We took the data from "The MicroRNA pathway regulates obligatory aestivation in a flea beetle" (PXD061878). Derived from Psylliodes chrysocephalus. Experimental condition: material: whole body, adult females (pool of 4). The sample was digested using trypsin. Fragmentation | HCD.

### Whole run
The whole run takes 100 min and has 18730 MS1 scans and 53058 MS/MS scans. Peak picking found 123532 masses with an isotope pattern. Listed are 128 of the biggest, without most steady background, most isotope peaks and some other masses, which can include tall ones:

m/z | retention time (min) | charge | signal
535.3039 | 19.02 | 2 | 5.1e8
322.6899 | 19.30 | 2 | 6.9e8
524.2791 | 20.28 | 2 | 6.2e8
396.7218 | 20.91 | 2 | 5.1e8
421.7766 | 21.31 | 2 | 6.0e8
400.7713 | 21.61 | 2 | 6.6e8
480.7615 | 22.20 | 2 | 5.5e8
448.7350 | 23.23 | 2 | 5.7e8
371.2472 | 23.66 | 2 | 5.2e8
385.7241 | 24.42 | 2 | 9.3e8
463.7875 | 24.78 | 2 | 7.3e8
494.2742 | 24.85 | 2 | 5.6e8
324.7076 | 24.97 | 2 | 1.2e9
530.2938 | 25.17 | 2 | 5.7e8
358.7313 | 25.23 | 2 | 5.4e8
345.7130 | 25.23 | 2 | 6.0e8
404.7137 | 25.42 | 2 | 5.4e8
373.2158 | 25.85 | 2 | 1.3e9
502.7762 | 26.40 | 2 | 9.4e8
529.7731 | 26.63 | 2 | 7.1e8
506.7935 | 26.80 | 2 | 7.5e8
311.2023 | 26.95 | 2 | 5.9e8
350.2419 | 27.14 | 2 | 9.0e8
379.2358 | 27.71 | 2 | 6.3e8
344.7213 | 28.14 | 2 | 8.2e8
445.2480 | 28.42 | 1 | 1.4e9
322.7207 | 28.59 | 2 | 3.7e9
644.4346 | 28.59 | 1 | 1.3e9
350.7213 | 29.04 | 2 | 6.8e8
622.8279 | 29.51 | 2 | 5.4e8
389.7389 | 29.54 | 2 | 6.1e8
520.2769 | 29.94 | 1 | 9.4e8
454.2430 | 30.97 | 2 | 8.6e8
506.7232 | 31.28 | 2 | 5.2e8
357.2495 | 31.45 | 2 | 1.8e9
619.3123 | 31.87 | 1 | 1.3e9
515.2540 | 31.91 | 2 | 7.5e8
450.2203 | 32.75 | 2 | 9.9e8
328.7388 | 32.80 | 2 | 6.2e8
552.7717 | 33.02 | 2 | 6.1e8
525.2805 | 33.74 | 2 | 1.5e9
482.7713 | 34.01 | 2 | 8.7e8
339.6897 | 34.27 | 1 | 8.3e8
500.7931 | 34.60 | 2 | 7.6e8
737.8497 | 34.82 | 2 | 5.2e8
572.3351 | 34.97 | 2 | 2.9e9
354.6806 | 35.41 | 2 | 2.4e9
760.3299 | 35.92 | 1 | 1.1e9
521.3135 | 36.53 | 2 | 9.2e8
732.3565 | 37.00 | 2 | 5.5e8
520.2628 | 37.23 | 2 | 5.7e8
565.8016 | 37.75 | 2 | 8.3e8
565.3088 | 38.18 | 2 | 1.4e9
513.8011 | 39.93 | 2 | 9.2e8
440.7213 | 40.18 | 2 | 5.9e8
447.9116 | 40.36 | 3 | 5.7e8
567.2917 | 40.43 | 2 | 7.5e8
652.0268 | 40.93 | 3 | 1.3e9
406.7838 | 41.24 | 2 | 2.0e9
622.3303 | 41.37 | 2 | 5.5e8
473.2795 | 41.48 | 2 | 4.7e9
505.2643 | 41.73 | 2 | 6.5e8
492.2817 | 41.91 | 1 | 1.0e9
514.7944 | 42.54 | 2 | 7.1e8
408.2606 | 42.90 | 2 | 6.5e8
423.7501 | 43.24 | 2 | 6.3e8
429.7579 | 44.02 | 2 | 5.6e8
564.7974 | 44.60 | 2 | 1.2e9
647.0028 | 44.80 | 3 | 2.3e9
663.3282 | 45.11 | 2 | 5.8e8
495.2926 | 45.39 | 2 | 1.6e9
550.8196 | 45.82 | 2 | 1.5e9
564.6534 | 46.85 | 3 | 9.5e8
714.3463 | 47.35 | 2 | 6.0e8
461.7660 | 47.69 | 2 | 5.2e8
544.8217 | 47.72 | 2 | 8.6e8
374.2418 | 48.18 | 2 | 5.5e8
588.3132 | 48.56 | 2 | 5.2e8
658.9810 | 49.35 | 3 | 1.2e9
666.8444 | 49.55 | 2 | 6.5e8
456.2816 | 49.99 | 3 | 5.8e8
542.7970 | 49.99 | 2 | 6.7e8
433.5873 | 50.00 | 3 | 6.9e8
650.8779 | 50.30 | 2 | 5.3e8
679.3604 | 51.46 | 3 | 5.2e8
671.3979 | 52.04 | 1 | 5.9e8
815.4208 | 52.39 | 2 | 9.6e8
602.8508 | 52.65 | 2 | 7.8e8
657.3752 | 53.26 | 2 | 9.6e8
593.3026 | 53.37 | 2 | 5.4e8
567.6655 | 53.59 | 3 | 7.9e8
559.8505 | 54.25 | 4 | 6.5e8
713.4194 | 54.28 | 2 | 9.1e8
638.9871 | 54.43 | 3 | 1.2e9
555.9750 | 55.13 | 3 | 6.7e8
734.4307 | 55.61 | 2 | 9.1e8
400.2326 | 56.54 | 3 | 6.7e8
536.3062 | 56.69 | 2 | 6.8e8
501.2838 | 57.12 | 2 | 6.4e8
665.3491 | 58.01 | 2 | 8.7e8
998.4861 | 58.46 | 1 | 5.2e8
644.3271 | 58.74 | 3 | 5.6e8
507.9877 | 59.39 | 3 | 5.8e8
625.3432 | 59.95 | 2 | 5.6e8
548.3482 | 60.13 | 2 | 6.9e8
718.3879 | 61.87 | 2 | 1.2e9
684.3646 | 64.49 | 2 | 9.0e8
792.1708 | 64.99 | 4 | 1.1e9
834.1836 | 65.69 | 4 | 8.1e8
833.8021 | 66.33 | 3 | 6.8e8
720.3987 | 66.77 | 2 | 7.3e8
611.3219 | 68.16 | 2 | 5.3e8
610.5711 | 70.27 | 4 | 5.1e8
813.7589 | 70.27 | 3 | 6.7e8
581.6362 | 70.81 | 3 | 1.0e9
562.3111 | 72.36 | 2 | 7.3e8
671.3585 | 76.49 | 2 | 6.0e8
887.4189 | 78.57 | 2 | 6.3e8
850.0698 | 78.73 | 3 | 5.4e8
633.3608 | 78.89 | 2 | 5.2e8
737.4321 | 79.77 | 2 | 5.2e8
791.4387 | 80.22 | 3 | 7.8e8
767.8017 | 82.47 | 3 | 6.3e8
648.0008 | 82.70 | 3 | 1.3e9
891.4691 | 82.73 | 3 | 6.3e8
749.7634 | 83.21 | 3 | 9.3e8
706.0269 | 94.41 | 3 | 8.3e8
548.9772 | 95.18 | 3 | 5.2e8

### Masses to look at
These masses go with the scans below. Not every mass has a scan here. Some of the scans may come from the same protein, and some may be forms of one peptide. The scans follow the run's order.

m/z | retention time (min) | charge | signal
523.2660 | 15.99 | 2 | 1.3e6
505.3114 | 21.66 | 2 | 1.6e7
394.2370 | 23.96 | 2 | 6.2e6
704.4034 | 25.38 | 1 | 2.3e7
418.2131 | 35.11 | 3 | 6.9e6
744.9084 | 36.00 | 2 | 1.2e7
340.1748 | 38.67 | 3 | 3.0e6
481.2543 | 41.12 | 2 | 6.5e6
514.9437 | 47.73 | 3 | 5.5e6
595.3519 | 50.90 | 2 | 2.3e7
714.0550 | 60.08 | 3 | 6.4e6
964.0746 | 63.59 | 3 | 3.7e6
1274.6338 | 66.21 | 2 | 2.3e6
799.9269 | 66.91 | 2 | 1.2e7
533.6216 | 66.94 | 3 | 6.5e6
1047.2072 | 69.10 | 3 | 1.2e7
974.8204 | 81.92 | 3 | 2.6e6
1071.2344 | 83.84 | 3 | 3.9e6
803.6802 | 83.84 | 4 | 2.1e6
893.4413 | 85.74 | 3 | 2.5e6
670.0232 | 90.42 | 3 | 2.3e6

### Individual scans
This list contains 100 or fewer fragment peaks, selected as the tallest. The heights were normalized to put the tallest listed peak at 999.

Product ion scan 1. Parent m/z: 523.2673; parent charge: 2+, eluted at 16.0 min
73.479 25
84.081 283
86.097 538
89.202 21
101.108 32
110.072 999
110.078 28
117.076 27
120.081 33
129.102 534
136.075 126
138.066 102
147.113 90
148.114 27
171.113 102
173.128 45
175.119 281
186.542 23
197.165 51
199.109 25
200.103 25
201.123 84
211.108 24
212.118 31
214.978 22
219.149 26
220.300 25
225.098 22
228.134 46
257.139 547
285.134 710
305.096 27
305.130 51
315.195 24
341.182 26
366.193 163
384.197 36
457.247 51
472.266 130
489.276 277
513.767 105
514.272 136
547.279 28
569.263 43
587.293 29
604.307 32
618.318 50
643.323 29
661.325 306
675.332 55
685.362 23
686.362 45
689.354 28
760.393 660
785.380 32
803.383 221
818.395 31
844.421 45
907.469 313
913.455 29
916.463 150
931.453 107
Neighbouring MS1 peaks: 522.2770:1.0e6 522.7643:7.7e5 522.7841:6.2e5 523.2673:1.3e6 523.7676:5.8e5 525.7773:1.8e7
Sequence: HFVDENKR with an M+1 precursor
Confidence: strong
Peaks accounted for: 110.072 immonium H; 285.134 b2; 760.393 y6; 257.139 a2; 907.469 y7; 661.325 y5; 84.081 immonium K-NH3; 175.119 y1; 366.193 b3-H2O; 120.081 immonium F; 101.108 immonium K

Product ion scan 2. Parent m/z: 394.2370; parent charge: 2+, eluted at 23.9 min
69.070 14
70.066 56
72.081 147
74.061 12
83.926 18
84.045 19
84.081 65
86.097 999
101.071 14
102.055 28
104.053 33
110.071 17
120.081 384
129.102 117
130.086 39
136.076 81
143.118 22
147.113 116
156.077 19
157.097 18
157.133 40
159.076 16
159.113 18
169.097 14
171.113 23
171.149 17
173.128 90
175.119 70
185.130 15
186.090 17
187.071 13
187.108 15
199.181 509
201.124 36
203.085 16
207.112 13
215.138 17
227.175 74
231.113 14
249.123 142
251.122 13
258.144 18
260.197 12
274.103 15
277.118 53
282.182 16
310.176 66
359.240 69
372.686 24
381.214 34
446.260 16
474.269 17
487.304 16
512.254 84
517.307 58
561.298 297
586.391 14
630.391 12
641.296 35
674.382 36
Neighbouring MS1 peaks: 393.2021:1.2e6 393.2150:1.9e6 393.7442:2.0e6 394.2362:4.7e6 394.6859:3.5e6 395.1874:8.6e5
Sequence: ILSNVNK
Confidence: weak
Peaks accounted for: 86.097 immonium L/I; 199.181 a2; 561.298 y5; 72.081 immonium V; 129.102 y1-H2O; 147.113 y1; 173.128 int(LS-CO); 227.175 b2; 84.081 immonium K-NH3; 130.086 y1-NH3; 201.124 int(LS); 674.382 y6; 474.269 y4

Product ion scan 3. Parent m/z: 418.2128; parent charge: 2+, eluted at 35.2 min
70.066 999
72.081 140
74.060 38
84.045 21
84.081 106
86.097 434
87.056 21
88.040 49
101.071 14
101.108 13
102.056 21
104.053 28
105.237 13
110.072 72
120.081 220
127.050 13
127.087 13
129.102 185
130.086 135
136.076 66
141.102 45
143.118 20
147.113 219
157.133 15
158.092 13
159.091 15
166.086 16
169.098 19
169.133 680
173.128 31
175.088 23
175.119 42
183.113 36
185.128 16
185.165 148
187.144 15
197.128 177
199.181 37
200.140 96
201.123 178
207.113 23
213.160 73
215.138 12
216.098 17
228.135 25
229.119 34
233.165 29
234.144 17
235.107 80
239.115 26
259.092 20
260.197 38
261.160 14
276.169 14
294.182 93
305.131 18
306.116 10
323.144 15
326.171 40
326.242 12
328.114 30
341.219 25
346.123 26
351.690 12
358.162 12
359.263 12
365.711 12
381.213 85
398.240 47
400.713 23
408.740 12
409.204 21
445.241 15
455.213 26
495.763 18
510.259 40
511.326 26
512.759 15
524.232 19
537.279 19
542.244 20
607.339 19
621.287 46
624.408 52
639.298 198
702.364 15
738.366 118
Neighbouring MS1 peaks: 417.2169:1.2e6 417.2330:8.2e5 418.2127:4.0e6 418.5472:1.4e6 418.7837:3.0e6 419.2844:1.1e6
Sequence: no peptide assigned
A peptide near this m/z would explain some peaks: LVILGPPK (2+, m/z 418.78): 147.113 y1; 213.160 b2; 326.242 b3; 341.219 y3; 398.240 y4; 511.326 y5; 624.408 y6

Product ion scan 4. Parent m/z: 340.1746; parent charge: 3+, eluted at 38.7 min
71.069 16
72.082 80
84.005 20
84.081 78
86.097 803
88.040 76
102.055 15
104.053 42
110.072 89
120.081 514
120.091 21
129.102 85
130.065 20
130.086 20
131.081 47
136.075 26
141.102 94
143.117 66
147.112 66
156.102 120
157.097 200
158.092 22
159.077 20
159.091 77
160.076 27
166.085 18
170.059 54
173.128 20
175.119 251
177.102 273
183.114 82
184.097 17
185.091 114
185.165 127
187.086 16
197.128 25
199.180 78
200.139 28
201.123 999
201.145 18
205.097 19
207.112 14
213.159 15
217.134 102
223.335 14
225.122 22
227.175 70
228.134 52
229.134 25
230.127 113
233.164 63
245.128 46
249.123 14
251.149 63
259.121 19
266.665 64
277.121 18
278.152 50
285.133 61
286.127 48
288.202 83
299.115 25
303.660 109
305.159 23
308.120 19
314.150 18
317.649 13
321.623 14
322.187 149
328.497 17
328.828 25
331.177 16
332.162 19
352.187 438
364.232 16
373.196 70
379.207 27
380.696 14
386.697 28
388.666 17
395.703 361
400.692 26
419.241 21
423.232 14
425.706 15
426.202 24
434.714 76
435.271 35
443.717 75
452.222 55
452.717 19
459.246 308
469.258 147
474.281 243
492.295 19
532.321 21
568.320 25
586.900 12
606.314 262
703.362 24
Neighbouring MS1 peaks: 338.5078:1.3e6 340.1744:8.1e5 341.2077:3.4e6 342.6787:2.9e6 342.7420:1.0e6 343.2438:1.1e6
Sequence: DISPFHFR
Confidence: very strong
Peaks accounted for: 201.123 a2; 86.097 immonium L/I; 120.081 immonium F; 352.187 y5++; 395.703 y6++; 459.246 y3; 606.314 y4; 175.119 y1; 157.097 int(SP-CO); 322.187 y2; 185.091 int(SP); 230.127 y3++; 303.660 y4++; 217.134 int(PF-CO); 110.072 immonium H; 88.040 a1; 285.133 int(FH); 245.128 int(PF); 386.697 y6-H2O++; 703.362 y5; 305.159 y2-NH3; 158.092 y1-NH3; 332.162 int(SPF); 314.150 int(SPF-H2O)

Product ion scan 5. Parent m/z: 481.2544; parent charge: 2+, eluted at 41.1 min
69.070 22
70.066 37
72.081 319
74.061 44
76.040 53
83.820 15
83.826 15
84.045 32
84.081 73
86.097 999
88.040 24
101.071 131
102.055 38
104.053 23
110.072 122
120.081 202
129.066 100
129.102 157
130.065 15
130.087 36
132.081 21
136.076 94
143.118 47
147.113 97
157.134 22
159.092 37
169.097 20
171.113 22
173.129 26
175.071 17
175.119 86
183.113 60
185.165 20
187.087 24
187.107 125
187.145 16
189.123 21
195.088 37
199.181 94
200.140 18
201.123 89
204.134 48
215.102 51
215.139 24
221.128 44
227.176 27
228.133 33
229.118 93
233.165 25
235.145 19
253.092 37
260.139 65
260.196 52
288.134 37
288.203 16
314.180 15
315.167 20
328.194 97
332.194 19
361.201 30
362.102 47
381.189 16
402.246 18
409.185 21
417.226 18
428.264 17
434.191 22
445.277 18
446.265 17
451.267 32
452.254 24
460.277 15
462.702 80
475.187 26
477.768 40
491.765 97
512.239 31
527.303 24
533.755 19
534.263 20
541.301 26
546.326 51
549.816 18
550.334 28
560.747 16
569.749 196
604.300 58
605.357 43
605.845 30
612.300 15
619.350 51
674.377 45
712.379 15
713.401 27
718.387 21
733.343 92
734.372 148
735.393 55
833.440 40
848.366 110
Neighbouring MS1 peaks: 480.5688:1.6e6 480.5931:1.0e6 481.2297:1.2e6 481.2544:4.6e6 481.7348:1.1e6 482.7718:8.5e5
Sequence: GAVDMDILK
Confidence: very strong
Peaks accounted for: 86.097 immonium L/I; 72.081 immonium V; 129.102 y1-H2O; 734.372 y6; 101.071 a2; 129.066 b2; 147.113 y1; 84.081 immonium K-NH3; 260.196 y2; 619.350 y5; 362.102 int(DMD); 833.440 y7; 130.087 y1-NH3; 228.133 b3; 475.187 int(DMDI); 88.040 immonium D; 104.053 immonium M; 200.140 a3; 417.226 y7++

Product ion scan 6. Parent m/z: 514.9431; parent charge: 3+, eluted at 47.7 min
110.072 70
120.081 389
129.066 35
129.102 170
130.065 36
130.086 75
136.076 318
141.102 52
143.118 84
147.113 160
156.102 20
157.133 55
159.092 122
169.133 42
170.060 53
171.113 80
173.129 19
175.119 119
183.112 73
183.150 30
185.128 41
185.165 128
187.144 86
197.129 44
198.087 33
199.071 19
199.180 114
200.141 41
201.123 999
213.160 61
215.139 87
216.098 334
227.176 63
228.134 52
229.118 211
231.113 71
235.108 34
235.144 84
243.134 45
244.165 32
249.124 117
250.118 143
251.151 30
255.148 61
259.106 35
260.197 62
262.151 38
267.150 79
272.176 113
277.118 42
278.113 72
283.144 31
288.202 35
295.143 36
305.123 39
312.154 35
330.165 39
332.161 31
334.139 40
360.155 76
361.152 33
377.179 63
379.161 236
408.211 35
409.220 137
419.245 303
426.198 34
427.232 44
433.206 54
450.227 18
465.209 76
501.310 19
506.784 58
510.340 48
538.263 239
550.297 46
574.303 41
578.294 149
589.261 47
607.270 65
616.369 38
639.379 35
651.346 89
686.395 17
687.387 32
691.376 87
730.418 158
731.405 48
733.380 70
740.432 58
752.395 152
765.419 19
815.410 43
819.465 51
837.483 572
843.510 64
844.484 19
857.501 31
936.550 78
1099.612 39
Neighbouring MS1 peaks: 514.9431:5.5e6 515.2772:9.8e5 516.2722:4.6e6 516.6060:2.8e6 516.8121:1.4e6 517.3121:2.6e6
Sequence: DLTNYVPTEHILK
Confidence: very strong
Peaks accounted for: 201.123 a2; 837.483 y7; 136.076 immonium Y; 419.245 y7++; 379.161 int(TNY); 229.118 b2; 129.102 y1-H2O; 147.113 y1; 578.294 int(PTEHI); 691.376 int(PTEHIL); 187.144 y3++; 936.550 y8; 465.209 int(PTEH); 130.086 y1-NH3; 110.072 immonium H; 607.270 b5; 377.179 int(NYV); 260.197 y2; 740.432 y6; 819.465 y7-H2O; 510.340 y4; 589.261 b5-H2O; 1099.612 y9; 330.165 b3; 639.379 y5; 312.154 b3-H2O; 426.198 b4-H2O; 361.152 int(TNY-H2O)

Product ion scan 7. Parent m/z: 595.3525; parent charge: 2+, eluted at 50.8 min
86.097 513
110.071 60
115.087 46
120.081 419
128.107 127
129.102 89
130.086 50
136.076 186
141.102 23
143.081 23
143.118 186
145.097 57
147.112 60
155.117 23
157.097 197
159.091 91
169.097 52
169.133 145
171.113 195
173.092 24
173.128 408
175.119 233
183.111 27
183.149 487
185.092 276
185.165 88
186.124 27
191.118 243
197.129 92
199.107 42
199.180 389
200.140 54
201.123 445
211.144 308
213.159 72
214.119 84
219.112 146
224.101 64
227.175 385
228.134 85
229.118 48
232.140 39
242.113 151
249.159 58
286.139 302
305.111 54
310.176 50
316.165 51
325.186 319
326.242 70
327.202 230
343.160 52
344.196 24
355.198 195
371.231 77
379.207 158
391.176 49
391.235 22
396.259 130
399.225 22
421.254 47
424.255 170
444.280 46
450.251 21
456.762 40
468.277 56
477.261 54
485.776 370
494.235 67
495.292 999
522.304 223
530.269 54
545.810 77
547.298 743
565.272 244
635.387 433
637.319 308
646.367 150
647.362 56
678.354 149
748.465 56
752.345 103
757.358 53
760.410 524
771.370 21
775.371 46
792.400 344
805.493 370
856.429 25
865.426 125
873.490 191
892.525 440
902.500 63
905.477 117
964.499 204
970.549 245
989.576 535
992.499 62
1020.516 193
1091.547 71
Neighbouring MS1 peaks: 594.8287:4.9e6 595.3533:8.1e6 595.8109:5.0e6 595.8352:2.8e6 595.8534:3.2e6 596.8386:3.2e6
Sequence: VTPSGIITFVR
Confidence: very strong
Peaks accounted for: 495.292 y9++; 989.576 y9; 86.097 immonium L/I; 201.123 b2; 892.525 y8; 635.387 y5; 120.081 immonium F; 173.128 a2; 805.493 y7; 175.119 y1; 522.304 y4; 355.198 int(PSGI); 242.113 int(PSG); 371.231 int(SGII); 545.810 y10++; 224.101 int(PSG-H2O); 748.465 y6; 343.160 int(TPSG); 421.254 y3; 183.111 b2-H2O
Another precursor seems to contribute: VADINLADFGR (2+, m/z 595.81): 171.113 b2; 232.140 y2; 286.139 b3; 379.207 y3; 399.225 b4; 494.235 y4; 565.272 y5; 678.354 y6; 792.400 y7; 905.477 y8; 1020.516 y9; 1091.547 y10

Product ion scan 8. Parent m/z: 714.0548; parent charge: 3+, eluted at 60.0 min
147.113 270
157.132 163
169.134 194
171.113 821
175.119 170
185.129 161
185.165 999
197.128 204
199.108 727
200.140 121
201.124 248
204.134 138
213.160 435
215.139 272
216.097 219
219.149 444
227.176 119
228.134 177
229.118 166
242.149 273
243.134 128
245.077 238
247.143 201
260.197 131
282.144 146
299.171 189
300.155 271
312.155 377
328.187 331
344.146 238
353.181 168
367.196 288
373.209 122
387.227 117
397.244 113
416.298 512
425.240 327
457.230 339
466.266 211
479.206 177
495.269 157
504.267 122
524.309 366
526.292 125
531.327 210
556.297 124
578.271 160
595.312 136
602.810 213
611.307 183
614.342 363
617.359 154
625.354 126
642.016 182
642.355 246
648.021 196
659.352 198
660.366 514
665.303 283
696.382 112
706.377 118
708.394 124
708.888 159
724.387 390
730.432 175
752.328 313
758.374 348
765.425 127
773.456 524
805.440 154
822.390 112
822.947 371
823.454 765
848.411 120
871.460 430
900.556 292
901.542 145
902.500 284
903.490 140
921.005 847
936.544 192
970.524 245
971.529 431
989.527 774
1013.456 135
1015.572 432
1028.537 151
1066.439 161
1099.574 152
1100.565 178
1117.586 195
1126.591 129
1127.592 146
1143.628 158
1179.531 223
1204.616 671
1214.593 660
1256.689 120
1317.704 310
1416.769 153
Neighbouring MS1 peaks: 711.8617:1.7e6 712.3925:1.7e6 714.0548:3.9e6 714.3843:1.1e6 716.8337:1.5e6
Sequence: TPTPVDIVISQSEIEDLRK
Confidence: very strong
Peaks accounted for: 185.165 int(IV-CO); 921.005 y16++; 171.113 a2; 989.527 y8; 823.454 b8; 199.108 b2; 1204.616 y10; 773.456 y6; 660.366 y5; 416.298 y3; 213.160 int(IV); 971.529 y17++; 724.387 b7; 312.155 int(PVD); 822.947 y14++; 524.309 int(PVDIV); 614.342 y16+++; 328.187 int(VDI); 425.240 int(PVDI); 1317.704 y11; 902.500 y7; 215.139 int(EI-CO); 300.155 b3; 147.113 y1; 201.124 int(IS); 642.355 y5-H2O; 245.077 int(ED); 216.097 int(SQ); 602.810 y10++; 531.327 y4; 197.128 int(PV); 659.352 y11++; 648.021 y17+++; 1117.586 y9; 169.134 int(PV-CO); 936.544 b9; 611.307 b6; 1100.565 y9-NH3; 229.118 int(DI); 708.888 y12++; 495.269 y8++; 805.440 b8-H2O; 1416.769 y12; 1099.574 y9-H2O; 282.144 b3-H2O; 243.134 int(EI); 765.425 y13++; 200.140 y3-NH3++; 706.377 b7-H2O; 387.227 y6++
Another precursor seems to contribute: ALAPHLDYFVNFSSVSC(cam)GR (3+, m/z 714.02): 175.119 y1; 185.129 b2; 479.206 y4; 578.271 y5; 665.303 y6; 1127.592 b10

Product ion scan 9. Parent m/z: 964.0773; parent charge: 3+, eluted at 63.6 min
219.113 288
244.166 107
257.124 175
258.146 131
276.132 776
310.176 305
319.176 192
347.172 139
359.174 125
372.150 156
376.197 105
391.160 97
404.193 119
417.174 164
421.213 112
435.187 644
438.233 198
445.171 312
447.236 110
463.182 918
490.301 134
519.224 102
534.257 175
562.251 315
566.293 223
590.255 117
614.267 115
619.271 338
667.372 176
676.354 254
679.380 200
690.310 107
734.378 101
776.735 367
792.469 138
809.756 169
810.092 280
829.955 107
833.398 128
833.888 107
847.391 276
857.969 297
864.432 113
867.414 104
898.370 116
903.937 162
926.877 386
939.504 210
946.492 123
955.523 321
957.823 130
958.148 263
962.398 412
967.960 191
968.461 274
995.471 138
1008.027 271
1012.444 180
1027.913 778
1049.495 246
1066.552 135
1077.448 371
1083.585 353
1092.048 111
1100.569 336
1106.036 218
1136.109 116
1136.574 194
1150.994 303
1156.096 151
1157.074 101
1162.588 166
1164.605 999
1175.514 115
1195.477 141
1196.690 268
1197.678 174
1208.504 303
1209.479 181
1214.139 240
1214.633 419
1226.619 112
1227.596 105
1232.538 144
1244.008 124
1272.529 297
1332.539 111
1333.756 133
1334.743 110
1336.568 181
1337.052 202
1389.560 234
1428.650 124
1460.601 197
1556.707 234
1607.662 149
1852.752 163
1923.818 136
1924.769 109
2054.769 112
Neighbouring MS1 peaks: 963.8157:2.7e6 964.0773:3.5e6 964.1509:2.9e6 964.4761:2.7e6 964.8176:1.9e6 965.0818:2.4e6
Sequence: AFGAGADFVMAGGMFAGHDEC(cam)DGETIEK
Confidence: very strong
Peaks accounted for: 1027.913 y19++; 276.132 b3; 962.398 y18++; 926.877 y17++; 1077.448 y20++; 1150.994 y21++; 1208.504 y22++; 1272.529 y24++; 219.113 b2; 676.354 y6; 1389.560 y12; 1460.601 y13; 319.176 a4; 1336.568 y26++; 257.124 int(GAGA); 1852.752 y17; 1607.662 y14; 1195.477 y10; 347.172 b4; 258.146 y2-H2O; 359.174 int(VMAG); 1244.008 y23++; 404.193 b5; 590.255 b7; 898.370 y16++; 1332.539 y11; 376.197 a5; 391.160 int(GADF)

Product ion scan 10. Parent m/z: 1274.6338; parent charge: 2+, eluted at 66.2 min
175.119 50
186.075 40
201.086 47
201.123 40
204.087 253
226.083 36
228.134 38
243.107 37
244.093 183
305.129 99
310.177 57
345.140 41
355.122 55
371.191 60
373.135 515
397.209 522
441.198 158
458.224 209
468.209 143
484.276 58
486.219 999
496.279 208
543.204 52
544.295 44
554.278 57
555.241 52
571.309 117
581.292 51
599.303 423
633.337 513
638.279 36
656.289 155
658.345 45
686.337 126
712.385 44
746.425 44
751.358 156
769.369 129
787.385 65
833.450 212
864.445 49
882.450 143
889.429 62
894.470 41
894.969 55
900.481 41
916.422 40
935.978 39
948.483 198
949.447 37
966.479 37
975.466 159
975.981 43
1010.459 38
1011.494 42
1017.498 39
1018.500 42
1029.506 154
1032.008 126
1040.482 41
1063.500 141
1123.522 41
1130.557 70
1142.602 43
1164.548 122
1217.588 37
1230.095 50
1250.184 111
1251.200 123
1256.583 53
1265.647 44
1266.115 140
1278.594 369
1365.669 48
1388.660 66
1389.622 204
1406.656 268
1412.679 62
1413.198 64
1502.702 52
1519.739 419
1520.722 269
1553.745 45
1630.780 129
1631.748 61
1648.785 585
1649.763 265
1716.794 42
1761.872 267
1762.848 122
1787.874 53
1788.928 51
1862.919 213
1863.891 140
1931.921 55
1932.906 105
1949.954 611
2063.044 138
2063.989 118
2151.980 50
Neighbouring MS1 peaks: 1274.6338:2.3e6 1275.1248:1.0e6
Sequence: DGAELISTLELQNTDDSIHVSYK
Confidence: strong
Peaks accounted for: 486.219 b5; 1949.954 y17; 1648.785 y14; 397.209 y3; 373.135 b4; 633.337 y5; 599.303 b6; 1519.739 y13; 1278.594 y11; 1406.656 y12; 1761.872 y15; 1862.919 y16; 833.450 y7; 458.224 a5; 496.279 y4; 1389.622 y12-NH3; 948.483 y8; 244.093 b3; 975.466 y17++; 751.358 y13-H2O++; 1029.506 b10; 468.209 b5-H2O; 882.450 b9-H2O; 1063.500 y9; 1266.115 prec-NH3++; 2063.044 y18; 1630.780 y14-H2O; 769.369 b8-H2O; 1032.008 y18++; 686.337 b7; 1164.548 y10; 571.309 a6; 1932.906 y17-NH3; 1388.660 y12-H2O; 787.385 b8; 1631.748 y14-NH3; 371.191 int(ELQ); 484.276 int(LELQ); 310.177 y2; 355.122 b4-H2O; 1931.921 y17-H2O; 1502.702 y13-NH3; 581.292 b6-H2O; 201.086 int(AE); 658.345 a7; 746.425 y6; 1142.602 b11; 1011.494 b10-H2O; 345.140 a4; 900.481 b9; 201.123 int(IS); 966.479 y17-H2O++; 243.107 int(QN); 226.083 b3-H2O

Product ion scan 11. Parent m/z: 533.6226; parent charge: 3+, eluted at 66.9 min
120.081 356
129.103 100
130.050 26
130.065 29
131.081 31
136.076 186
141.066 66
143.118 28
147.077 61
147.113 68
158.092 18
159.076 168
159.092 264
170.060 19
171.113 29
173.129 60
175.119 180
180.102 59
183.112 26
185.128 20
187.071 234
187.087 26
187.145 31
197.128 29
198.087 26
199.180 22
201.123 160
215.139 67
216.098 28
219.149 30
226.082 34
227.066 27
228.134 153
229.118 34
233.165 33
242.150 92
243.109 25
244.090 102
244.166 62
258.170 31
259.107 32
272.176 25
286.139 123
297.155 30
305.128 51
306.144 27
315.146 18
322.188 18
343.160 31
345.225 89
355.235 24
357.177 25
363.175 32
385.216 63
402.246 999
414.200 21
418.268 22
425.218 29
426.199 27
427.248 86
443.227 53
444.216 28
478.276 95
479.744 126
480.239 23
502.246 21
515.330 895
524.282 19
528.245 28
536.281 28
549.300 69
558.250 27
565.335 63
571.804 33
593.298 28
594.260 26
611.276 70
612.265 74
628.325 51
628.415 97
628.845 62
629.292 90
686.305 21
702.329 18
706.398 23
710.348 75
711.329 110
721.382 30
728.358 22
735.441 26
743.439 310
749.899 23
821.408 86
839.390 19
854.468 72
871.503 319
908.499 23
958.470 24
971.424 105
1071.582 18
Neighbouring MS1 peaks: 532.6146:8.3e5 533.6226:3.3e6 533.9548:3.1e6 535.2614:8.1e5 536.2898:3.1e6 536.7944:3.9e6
Sequence: GEVQNTVQDILGGLR
Confidence: very strong
Peaks accounted for: 402.246 y4; 515.330 y5; 871.503 y8; 743.439 y7; 187.071 b2; 175.119 y1; 159.076 a2; 201.123 int(TV); 228.134 int(VQ); 286.139 b3; 711.329 b7-NH3; 628.415 y6; 629.292 b6; 345.225 y3; 427.248 y8-H2O++; 710.348 b7-H2O; 612.265 b6-NH3; 854.468 y8-NH3; 611.276 b6-H2O; 385.216 y4-NH3; 173.129 int(TV-CO); 443.227 int(VQNT); 229.118 int(EV); 343.160 int(VQD); 258.170 y5++; 171.113 int(LG); 143.118 int(LG-CO); 216.098 int(NT); 528.245 b5; 183.112 int(TV-H2O); 198.087 int(NT-H2O); 243.109 int(QN); 357.177 int(EVQ); 728.358 b7; 414.200 b4; 839.390 b8-NH3; 158.092 y1-NH3

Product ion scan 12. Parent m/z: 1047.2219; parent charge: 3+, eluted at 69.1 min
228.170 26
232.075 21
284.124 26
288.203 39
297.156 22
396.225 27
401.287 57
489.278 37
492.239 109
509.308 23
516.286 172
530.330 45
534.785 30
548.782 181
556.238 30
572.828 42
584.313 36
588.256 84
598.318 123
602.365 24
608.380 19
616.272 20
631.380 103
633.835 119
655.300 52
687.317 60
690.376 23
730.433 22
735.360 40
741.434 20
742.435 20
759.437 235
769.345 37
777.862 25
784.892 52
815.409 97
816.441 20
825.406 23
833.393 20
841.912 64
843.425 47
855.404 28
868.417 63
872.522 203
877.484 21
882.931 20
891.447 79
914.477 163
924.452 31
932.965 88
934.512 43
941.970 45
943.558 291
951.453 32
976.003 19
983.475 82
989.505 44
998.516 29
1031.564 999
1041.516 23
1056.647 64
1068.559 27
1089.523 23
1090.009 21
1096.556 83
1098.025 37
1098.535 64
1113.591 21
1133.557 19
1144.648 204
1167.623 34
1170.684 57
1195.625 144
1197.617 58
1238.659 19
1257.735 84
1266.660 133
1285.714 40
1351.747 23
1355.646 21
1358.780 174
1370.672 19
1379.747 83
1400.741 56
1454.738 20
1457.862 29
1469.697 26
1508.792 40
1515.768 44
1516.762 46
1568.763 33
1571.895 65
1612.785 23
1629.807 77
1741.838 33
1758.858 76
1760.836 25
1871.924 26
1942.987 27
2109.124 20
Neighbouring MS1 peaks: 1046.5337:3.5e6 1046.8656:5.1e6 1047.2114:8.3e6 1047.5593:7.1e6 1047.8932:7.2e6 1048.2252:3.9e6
Sequence: VKPSTGC(cam)LAPGESANVNVTLLPGFQLGGLSR
Confidence: very strong
Peaks accounted for: 1031.564 y10; 1144.648 y11; 1358.780 y13; 516.286 y10++; 914.477 b9; 932.965 b19-H2O++; 1257.735 y12; 891.447 b18++; 1571.895 y15; 841.912 b17++; 1197.617 b12; 784.892 b16++; 843.425 b8; 941.970 b19++; 989.505 b20-H2O++; 934.512 y9; 572.828 y11++; 735.360 b15++; 489.278 y5; 1568.763 b16; 534.785 b11++; 556.238 int(PGESAN); 1457.862 y14; 998.516 b20++; 1068.559 b11; 1469.697 b15; 228.170 b2; 284.124 int(PGE); 602.365 y6; 730.433 y7; 1355.646 b14; 877.484 y8; 1113.591 y22++; 882.931 b18-NH3++; 833.393 b17-NH3++; 2109.124 b21

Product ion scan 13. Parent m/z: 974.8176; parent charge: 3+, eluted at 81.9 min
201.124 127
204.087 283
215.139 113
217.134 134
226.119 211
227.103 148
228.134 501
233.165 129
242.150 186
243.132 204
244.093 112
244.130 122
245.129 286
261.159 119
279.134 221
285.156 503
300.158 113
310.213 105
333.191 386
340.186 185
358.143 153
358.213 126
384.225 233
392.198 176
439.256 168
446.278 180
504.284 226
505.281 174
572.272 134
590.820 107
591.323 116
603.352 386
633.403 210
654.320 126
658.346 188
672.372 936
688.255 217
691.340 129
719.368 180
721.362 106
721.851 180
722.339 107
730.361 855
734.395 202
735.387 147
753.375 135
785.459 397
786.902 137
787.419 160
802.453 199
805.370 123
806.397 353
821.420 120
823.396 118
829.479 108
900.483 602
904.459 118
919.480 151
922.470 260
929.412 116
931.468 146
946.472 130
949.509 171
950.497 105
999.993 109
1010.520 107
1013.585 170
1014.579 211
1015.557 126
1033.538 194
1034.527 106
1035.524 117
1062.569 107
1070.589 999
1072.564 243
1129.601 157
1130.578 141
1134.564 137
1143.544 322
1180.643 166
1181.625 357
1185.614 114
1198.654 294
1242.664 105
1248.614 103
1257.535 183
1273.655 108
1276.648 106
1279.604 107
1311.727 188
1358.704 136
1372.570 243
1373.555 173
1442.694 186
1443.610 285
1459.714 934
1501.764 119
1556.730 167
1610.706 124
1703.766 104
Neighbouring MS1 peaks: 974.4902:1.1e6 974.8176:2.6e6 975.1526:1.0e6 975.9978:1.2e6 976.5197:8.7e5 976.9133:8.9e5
Sequence: DKFLVMSTPMESNELQGLDLPELWK with an M+2 precursor
Confidence: moderate
Next best: DKFLVMSTPMESN(deam)ELQGLDLPELWK with an M+1 precursor (very weak)
Peaks accounted for, taking the likeliest candidate: 1070.589 y9; 672.372 y5; 900.483 y7; 785.459 y6; 333.191 y2; 603.352 b5; 1181.625 y10-NH3; 1198.654 y10; 922.470 b8; 384.225 y6-H2O++; 504.284 b4; 226.119 b2-H2O; 734.395 b6; 1311.727 y11; 340.186 int(LPE); 446.278 y3; 1013.585 y8; 439.256 int(LDLP); 1180.643 y10-H2O; 358.143 int(PME); 227.103 b2-NH3; 805.370 b14++; 244.130 b2; 821.420 b7; 904.459 b8-H2O; 591.323 y10-NH3++; 999.993 y17++; 1279.604 b11; 590.820 y10-H2O++

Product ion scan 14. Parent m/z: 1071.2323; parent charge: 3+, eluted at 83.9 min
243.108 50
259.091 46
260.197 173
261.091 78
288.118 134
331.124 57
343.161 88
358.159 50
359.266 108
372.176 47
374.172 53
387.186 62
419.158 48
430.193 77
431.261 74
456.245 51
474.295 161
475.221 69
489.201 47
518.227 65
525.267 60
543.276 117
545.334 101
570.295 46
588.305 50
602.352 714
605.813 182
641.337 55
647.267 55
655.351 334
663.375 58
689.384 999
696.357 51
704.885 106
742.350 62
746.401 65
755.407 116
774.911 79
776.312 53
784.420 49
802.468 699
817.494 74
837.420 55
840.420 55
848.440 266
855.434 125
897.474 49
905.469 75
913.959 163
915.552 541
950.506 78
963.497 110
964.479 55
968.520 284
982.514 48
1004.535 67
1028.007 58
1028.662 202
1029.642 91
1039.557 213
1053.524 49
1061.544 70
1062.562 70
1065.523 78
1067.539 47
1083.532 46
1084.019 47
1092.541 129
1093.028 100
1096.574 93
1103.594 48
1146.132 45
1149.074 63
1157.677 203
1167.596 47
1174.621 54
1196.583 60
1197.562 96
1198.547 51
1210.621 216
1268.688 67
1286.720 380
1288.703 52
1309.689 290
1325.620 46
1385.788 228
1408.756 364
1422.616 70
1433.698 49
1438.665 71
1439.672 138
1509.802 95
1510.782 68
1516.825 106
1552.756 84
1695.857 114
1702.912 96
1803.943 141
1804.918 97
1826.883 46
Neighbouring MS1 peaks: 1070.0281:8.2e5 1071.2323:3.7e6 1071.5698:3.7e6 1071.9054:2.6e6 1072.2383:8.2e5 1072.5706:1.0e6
Sequence: AAYPTHTIIAGNVVTGEMVEELILSGADVIK
Confidence: very strong
Peaks accounted for: 689.384 y7; 602.352 y6; 802.468 y8; 915.552 y9; 1286.720 y12; 1408.756 b14; 655.351 b13++; 1309.689 b13; 968.520 b9; 848.440 b17++; 1385.788 y13; 1210.621 b12; 1039.557 b10; 1157.677 y11; 605.813 b12++; 260.197 y2; 913.959 b18++; 474.295 y4; 1803.943 y17; 288.118 int(TGE); 1092.541 b21++; 855.434 b8; 755.407 b15++; 1695.857 b17; 963.497 b19++; 359.266 y3; 704.885 b14++; 1516.825 y14; 545.334 y5; 1702.912 y16; 1509.802 b15; 1096.574 b11; 343.161 int(GADV); 774.911 b16-H2O++; 261.091 int(EM); 950.506 b9-H2O; 746.401 b15-H2O++; 1149.074 b22++; 742.350 b7; 387.186 int(VTGE); 1028.007 b20++; 331.124 int(SGAD); 837.420 b8-H2O; 243.108 int(AGN); 358.159 int(VEE); 419.158 int(TGEM); 372.176 int(EEL); 489.201 int(EMVE); 1084.019 b21-NH3++; 1083.532 b21-H2O++; 259.091 int(EE)

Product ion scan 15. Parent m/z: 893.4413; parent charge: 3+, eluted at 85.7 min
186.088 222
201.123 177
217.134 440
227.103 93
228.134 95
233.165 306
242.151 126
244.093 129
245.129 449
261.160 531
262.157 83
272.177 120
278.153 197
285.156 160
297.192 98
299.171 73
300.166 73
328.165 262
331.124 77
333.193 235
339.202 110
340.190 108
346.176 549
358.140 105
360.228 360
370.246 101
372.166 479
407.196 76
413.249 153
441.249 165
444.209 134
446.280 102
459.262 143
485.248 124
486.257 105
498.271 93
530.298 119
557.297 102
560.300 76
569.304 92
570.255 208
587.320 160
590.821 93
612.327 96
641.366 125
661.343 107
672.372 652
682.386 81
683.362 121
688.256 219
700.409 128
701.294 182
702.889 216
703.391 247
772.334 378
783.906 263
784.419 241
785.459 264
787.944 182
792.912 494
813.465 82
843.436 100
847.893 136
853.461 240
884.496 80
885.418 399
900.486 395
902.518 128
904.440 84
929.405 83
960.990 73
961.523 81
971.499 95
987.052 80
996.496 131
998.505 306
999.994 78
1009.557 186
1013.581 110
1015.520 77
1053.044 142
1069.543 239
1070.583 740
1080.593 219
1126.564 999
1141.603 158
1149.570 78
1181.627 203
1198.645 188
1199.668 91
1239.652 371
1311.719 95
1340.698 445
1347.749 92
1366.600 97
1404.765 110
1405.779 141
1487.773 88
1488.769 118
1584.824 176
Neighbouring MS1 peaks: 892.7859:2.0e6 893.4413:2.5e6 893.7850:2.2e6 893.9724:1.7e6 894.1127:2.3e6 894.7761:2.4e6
Sequence: FLVMSTPMESNELQGLDLPELWK with an M+1 precursor
Confidence: weak
Next best: FLVMSTPMESN(deam)ELQGLDLPELWK (weak)
Peaks accounted for, taking the likeliest candidate: 1070.583 y9; 672.372 y5; 261.160 b2; 900.486 y7; 360.228 b3; 233.165 a2; 785.459 y6; 333.193 y2; 1181.627 y10-NH3; 1198.645 y10; 444.209 int(SNEL); 1013.581 y8; 661.343 b6-H2O; 358.140 int(PME); 446.280 y3; 1366.600 b12; 1311.719 y11; 590.821 y10-H2O++; 999.994 y17++; 331.124 int(ESN); 560.300 b5-H2O; 299.171 int(LQG)

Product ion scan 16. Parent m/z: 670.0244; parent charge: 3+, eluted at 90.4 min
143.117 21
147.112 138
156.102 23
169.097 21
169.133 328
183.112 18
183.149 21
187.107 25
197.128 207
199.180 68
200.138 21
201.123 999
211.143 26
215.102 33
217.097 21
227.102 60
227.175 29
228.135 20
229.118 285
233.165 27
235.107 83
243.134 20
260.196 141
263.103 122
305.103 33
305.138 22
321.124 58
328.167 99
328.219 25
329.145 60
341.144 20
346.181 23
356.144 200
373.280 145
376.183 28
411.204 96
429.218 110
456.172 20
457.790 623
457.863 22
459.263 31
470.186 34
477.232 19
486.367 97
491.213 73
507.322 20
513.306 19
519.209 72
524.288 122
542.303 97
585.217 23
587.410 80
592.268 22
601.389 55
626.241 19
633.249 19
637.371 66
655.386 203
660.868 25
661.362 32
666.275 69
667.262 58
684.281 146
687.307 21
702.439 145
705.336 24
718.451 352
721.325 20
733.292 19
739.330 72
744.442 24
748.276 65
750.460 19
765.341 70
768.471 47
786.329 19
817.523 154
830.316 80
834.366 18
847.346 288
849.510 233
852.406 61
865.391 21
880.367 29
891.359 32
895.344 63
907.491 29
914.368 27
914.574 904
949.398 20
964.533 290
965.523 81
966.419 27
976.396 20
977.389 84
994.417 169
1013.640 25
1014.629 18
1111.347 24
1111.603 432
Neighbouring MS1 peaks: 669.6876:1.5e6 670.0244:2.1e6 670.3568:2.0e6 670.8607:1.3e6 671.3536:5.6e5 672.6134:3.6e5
Sequence: VDNPEEYFVPVMTILLK with an M+1 precursor
Confidence: very strong
Peaks accounted for: 914.574 y8; 457.790 y8++; 718.451 y6; 847.346 b7; 655.386 int(PVMTIL); 356.144 int(PEE); 994.417 b8; 817.523 y7; 684.281 b6; 373.280 y3; 260.196 y2; 147.112 y1; 429.218 int(PVMT); 328.167 int(PVM); 486.367 y4; 542.303 int(PVMTI); 977.389 b8-NH3; 587.410 y5; 830.316 b7-NH3; 519.209 int(PEEY); 765.341 int(PEEYFV); 666.275 b6-H2O; 329.145 b3; 667.262 b6-NH3; 470.186 int(NPEE); 215.102 b2; 459.263 int(MTIL); 966.419 a8; 1013.640 y9; 187.107 a2; 346.181 int(MTI); 507.322 y9++; 976.396 b8-H2O; 456.172 int(DNPE); 341.144 int(NPE)

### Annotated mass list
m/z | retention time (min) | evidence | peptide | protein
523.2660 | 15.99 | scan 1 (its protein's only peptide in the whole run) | HFVDENKR with an M+1 precursor | Transportin-1 (A0A9P0G5B1) (rests on one peptide)
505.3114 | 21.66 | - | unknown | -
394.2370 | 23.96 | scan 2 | ILSNVNK (uncertain) | -
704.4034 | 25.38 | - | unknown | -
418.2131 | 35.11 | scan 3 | unknown | -
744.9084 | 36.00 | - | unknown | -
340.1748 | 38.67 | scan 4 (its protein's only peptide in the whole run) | DISPFHFR | Transportin-1 (A0A9P0G5B1) (rests on one peptide)
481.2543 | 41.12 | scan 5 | GAVDMDILK | Motile sperm domain-containing protein 2 (A0A9P0CT26)
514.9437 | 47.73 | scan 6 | DLTNYVPTEHILK | Motile sperm domain-containing protein 2 (A0A9P0CT26)
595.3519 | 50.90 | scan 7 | VTPSGIITFVR | Motile sperm domain-containing protein 2 (A0A9P0CT26)
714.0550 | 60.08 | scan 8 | TPTPVDIVISQSEIEDLRK | Motile sperm domain-containing protein 2 (A0A9P0CT26)
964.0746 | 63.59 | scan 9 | AFGAGADFVMAGGMFAGHDEC(cam)DGETIEK | GMP reductase (A0A9P0GF75)
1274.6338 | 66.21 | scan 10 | DGAELISTLELQNTDDSIHVSYK | Motile sperm domain-containing protein 2 (A0A9P0CT26)
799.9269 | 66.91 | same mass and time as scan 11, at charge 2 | GEVQNTVQDILGGLR | GMP reductase (A0A9P0GF75)
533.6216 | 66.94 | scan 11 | GEVQNTVQDILGGLR | GMP reductase (A0A9P0GF75)
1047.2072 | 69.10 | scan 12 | VKPSTGC(cam)LAPGESANVNVTLLPGFQLGGLSR | Motile sperm domain-containing protein 2 (A0A9P0CT26)
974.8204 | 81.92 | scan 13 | DKFLVMSTPMESNELQGLDLPELWK with an M+2 precursor (uncertain) | Motile sperm domain-containing protein 2 (A0A9P0CT26)
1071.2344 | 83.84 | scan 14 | AAYPTHTIIAGNVVTGEMVEELILSGADVIK | GMP reductase (A0A9P0GF75)
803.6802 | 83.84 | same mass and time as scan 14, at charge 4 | AAYPTHTIIAGNVVTGEMVEELILSGADVIK | GMP reductase (A0A9P0GF75)
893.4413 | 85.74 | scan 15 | FLVMSTPMESNELQGLDLPELWK with an M+1 precursor (uncertain) | Motile sperm domain-containing protein 2 (A0A9P0CT26)
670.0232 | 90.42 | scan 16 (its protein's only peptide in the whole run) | VDNPEEYFVPVMTILLK with an M+1 precursor | Transportin-1 (A0A9P0G5B1) (rests on one peptide)

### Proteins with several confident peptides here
- Scans 1, 4 and 16: 3 peptides of Transportin-1 (PSYICH_LOCUS1826, A0A9P0G5B1). These scans cover residues 335-342 and 474-498 of its 894 residues.
- Scans 5, 6, 7, 8, 10, 12, 13 and 15: 8 peptides of Motile sperm domain-containing protein 2 (PSYICH_LOCUS6164, A0A9P0CT26). These scans cover residues 4-22, 122-130, 221-233, 296-329 and 340-395 of its 502 residues.
- Scans 9, 11 and 14: 3 peptides of GMP reductase (PSYICH_LOCUS10874, A0A9P0GF75). These scans cover residues 147-177, 231-258 and 299-313 of its 345 residues.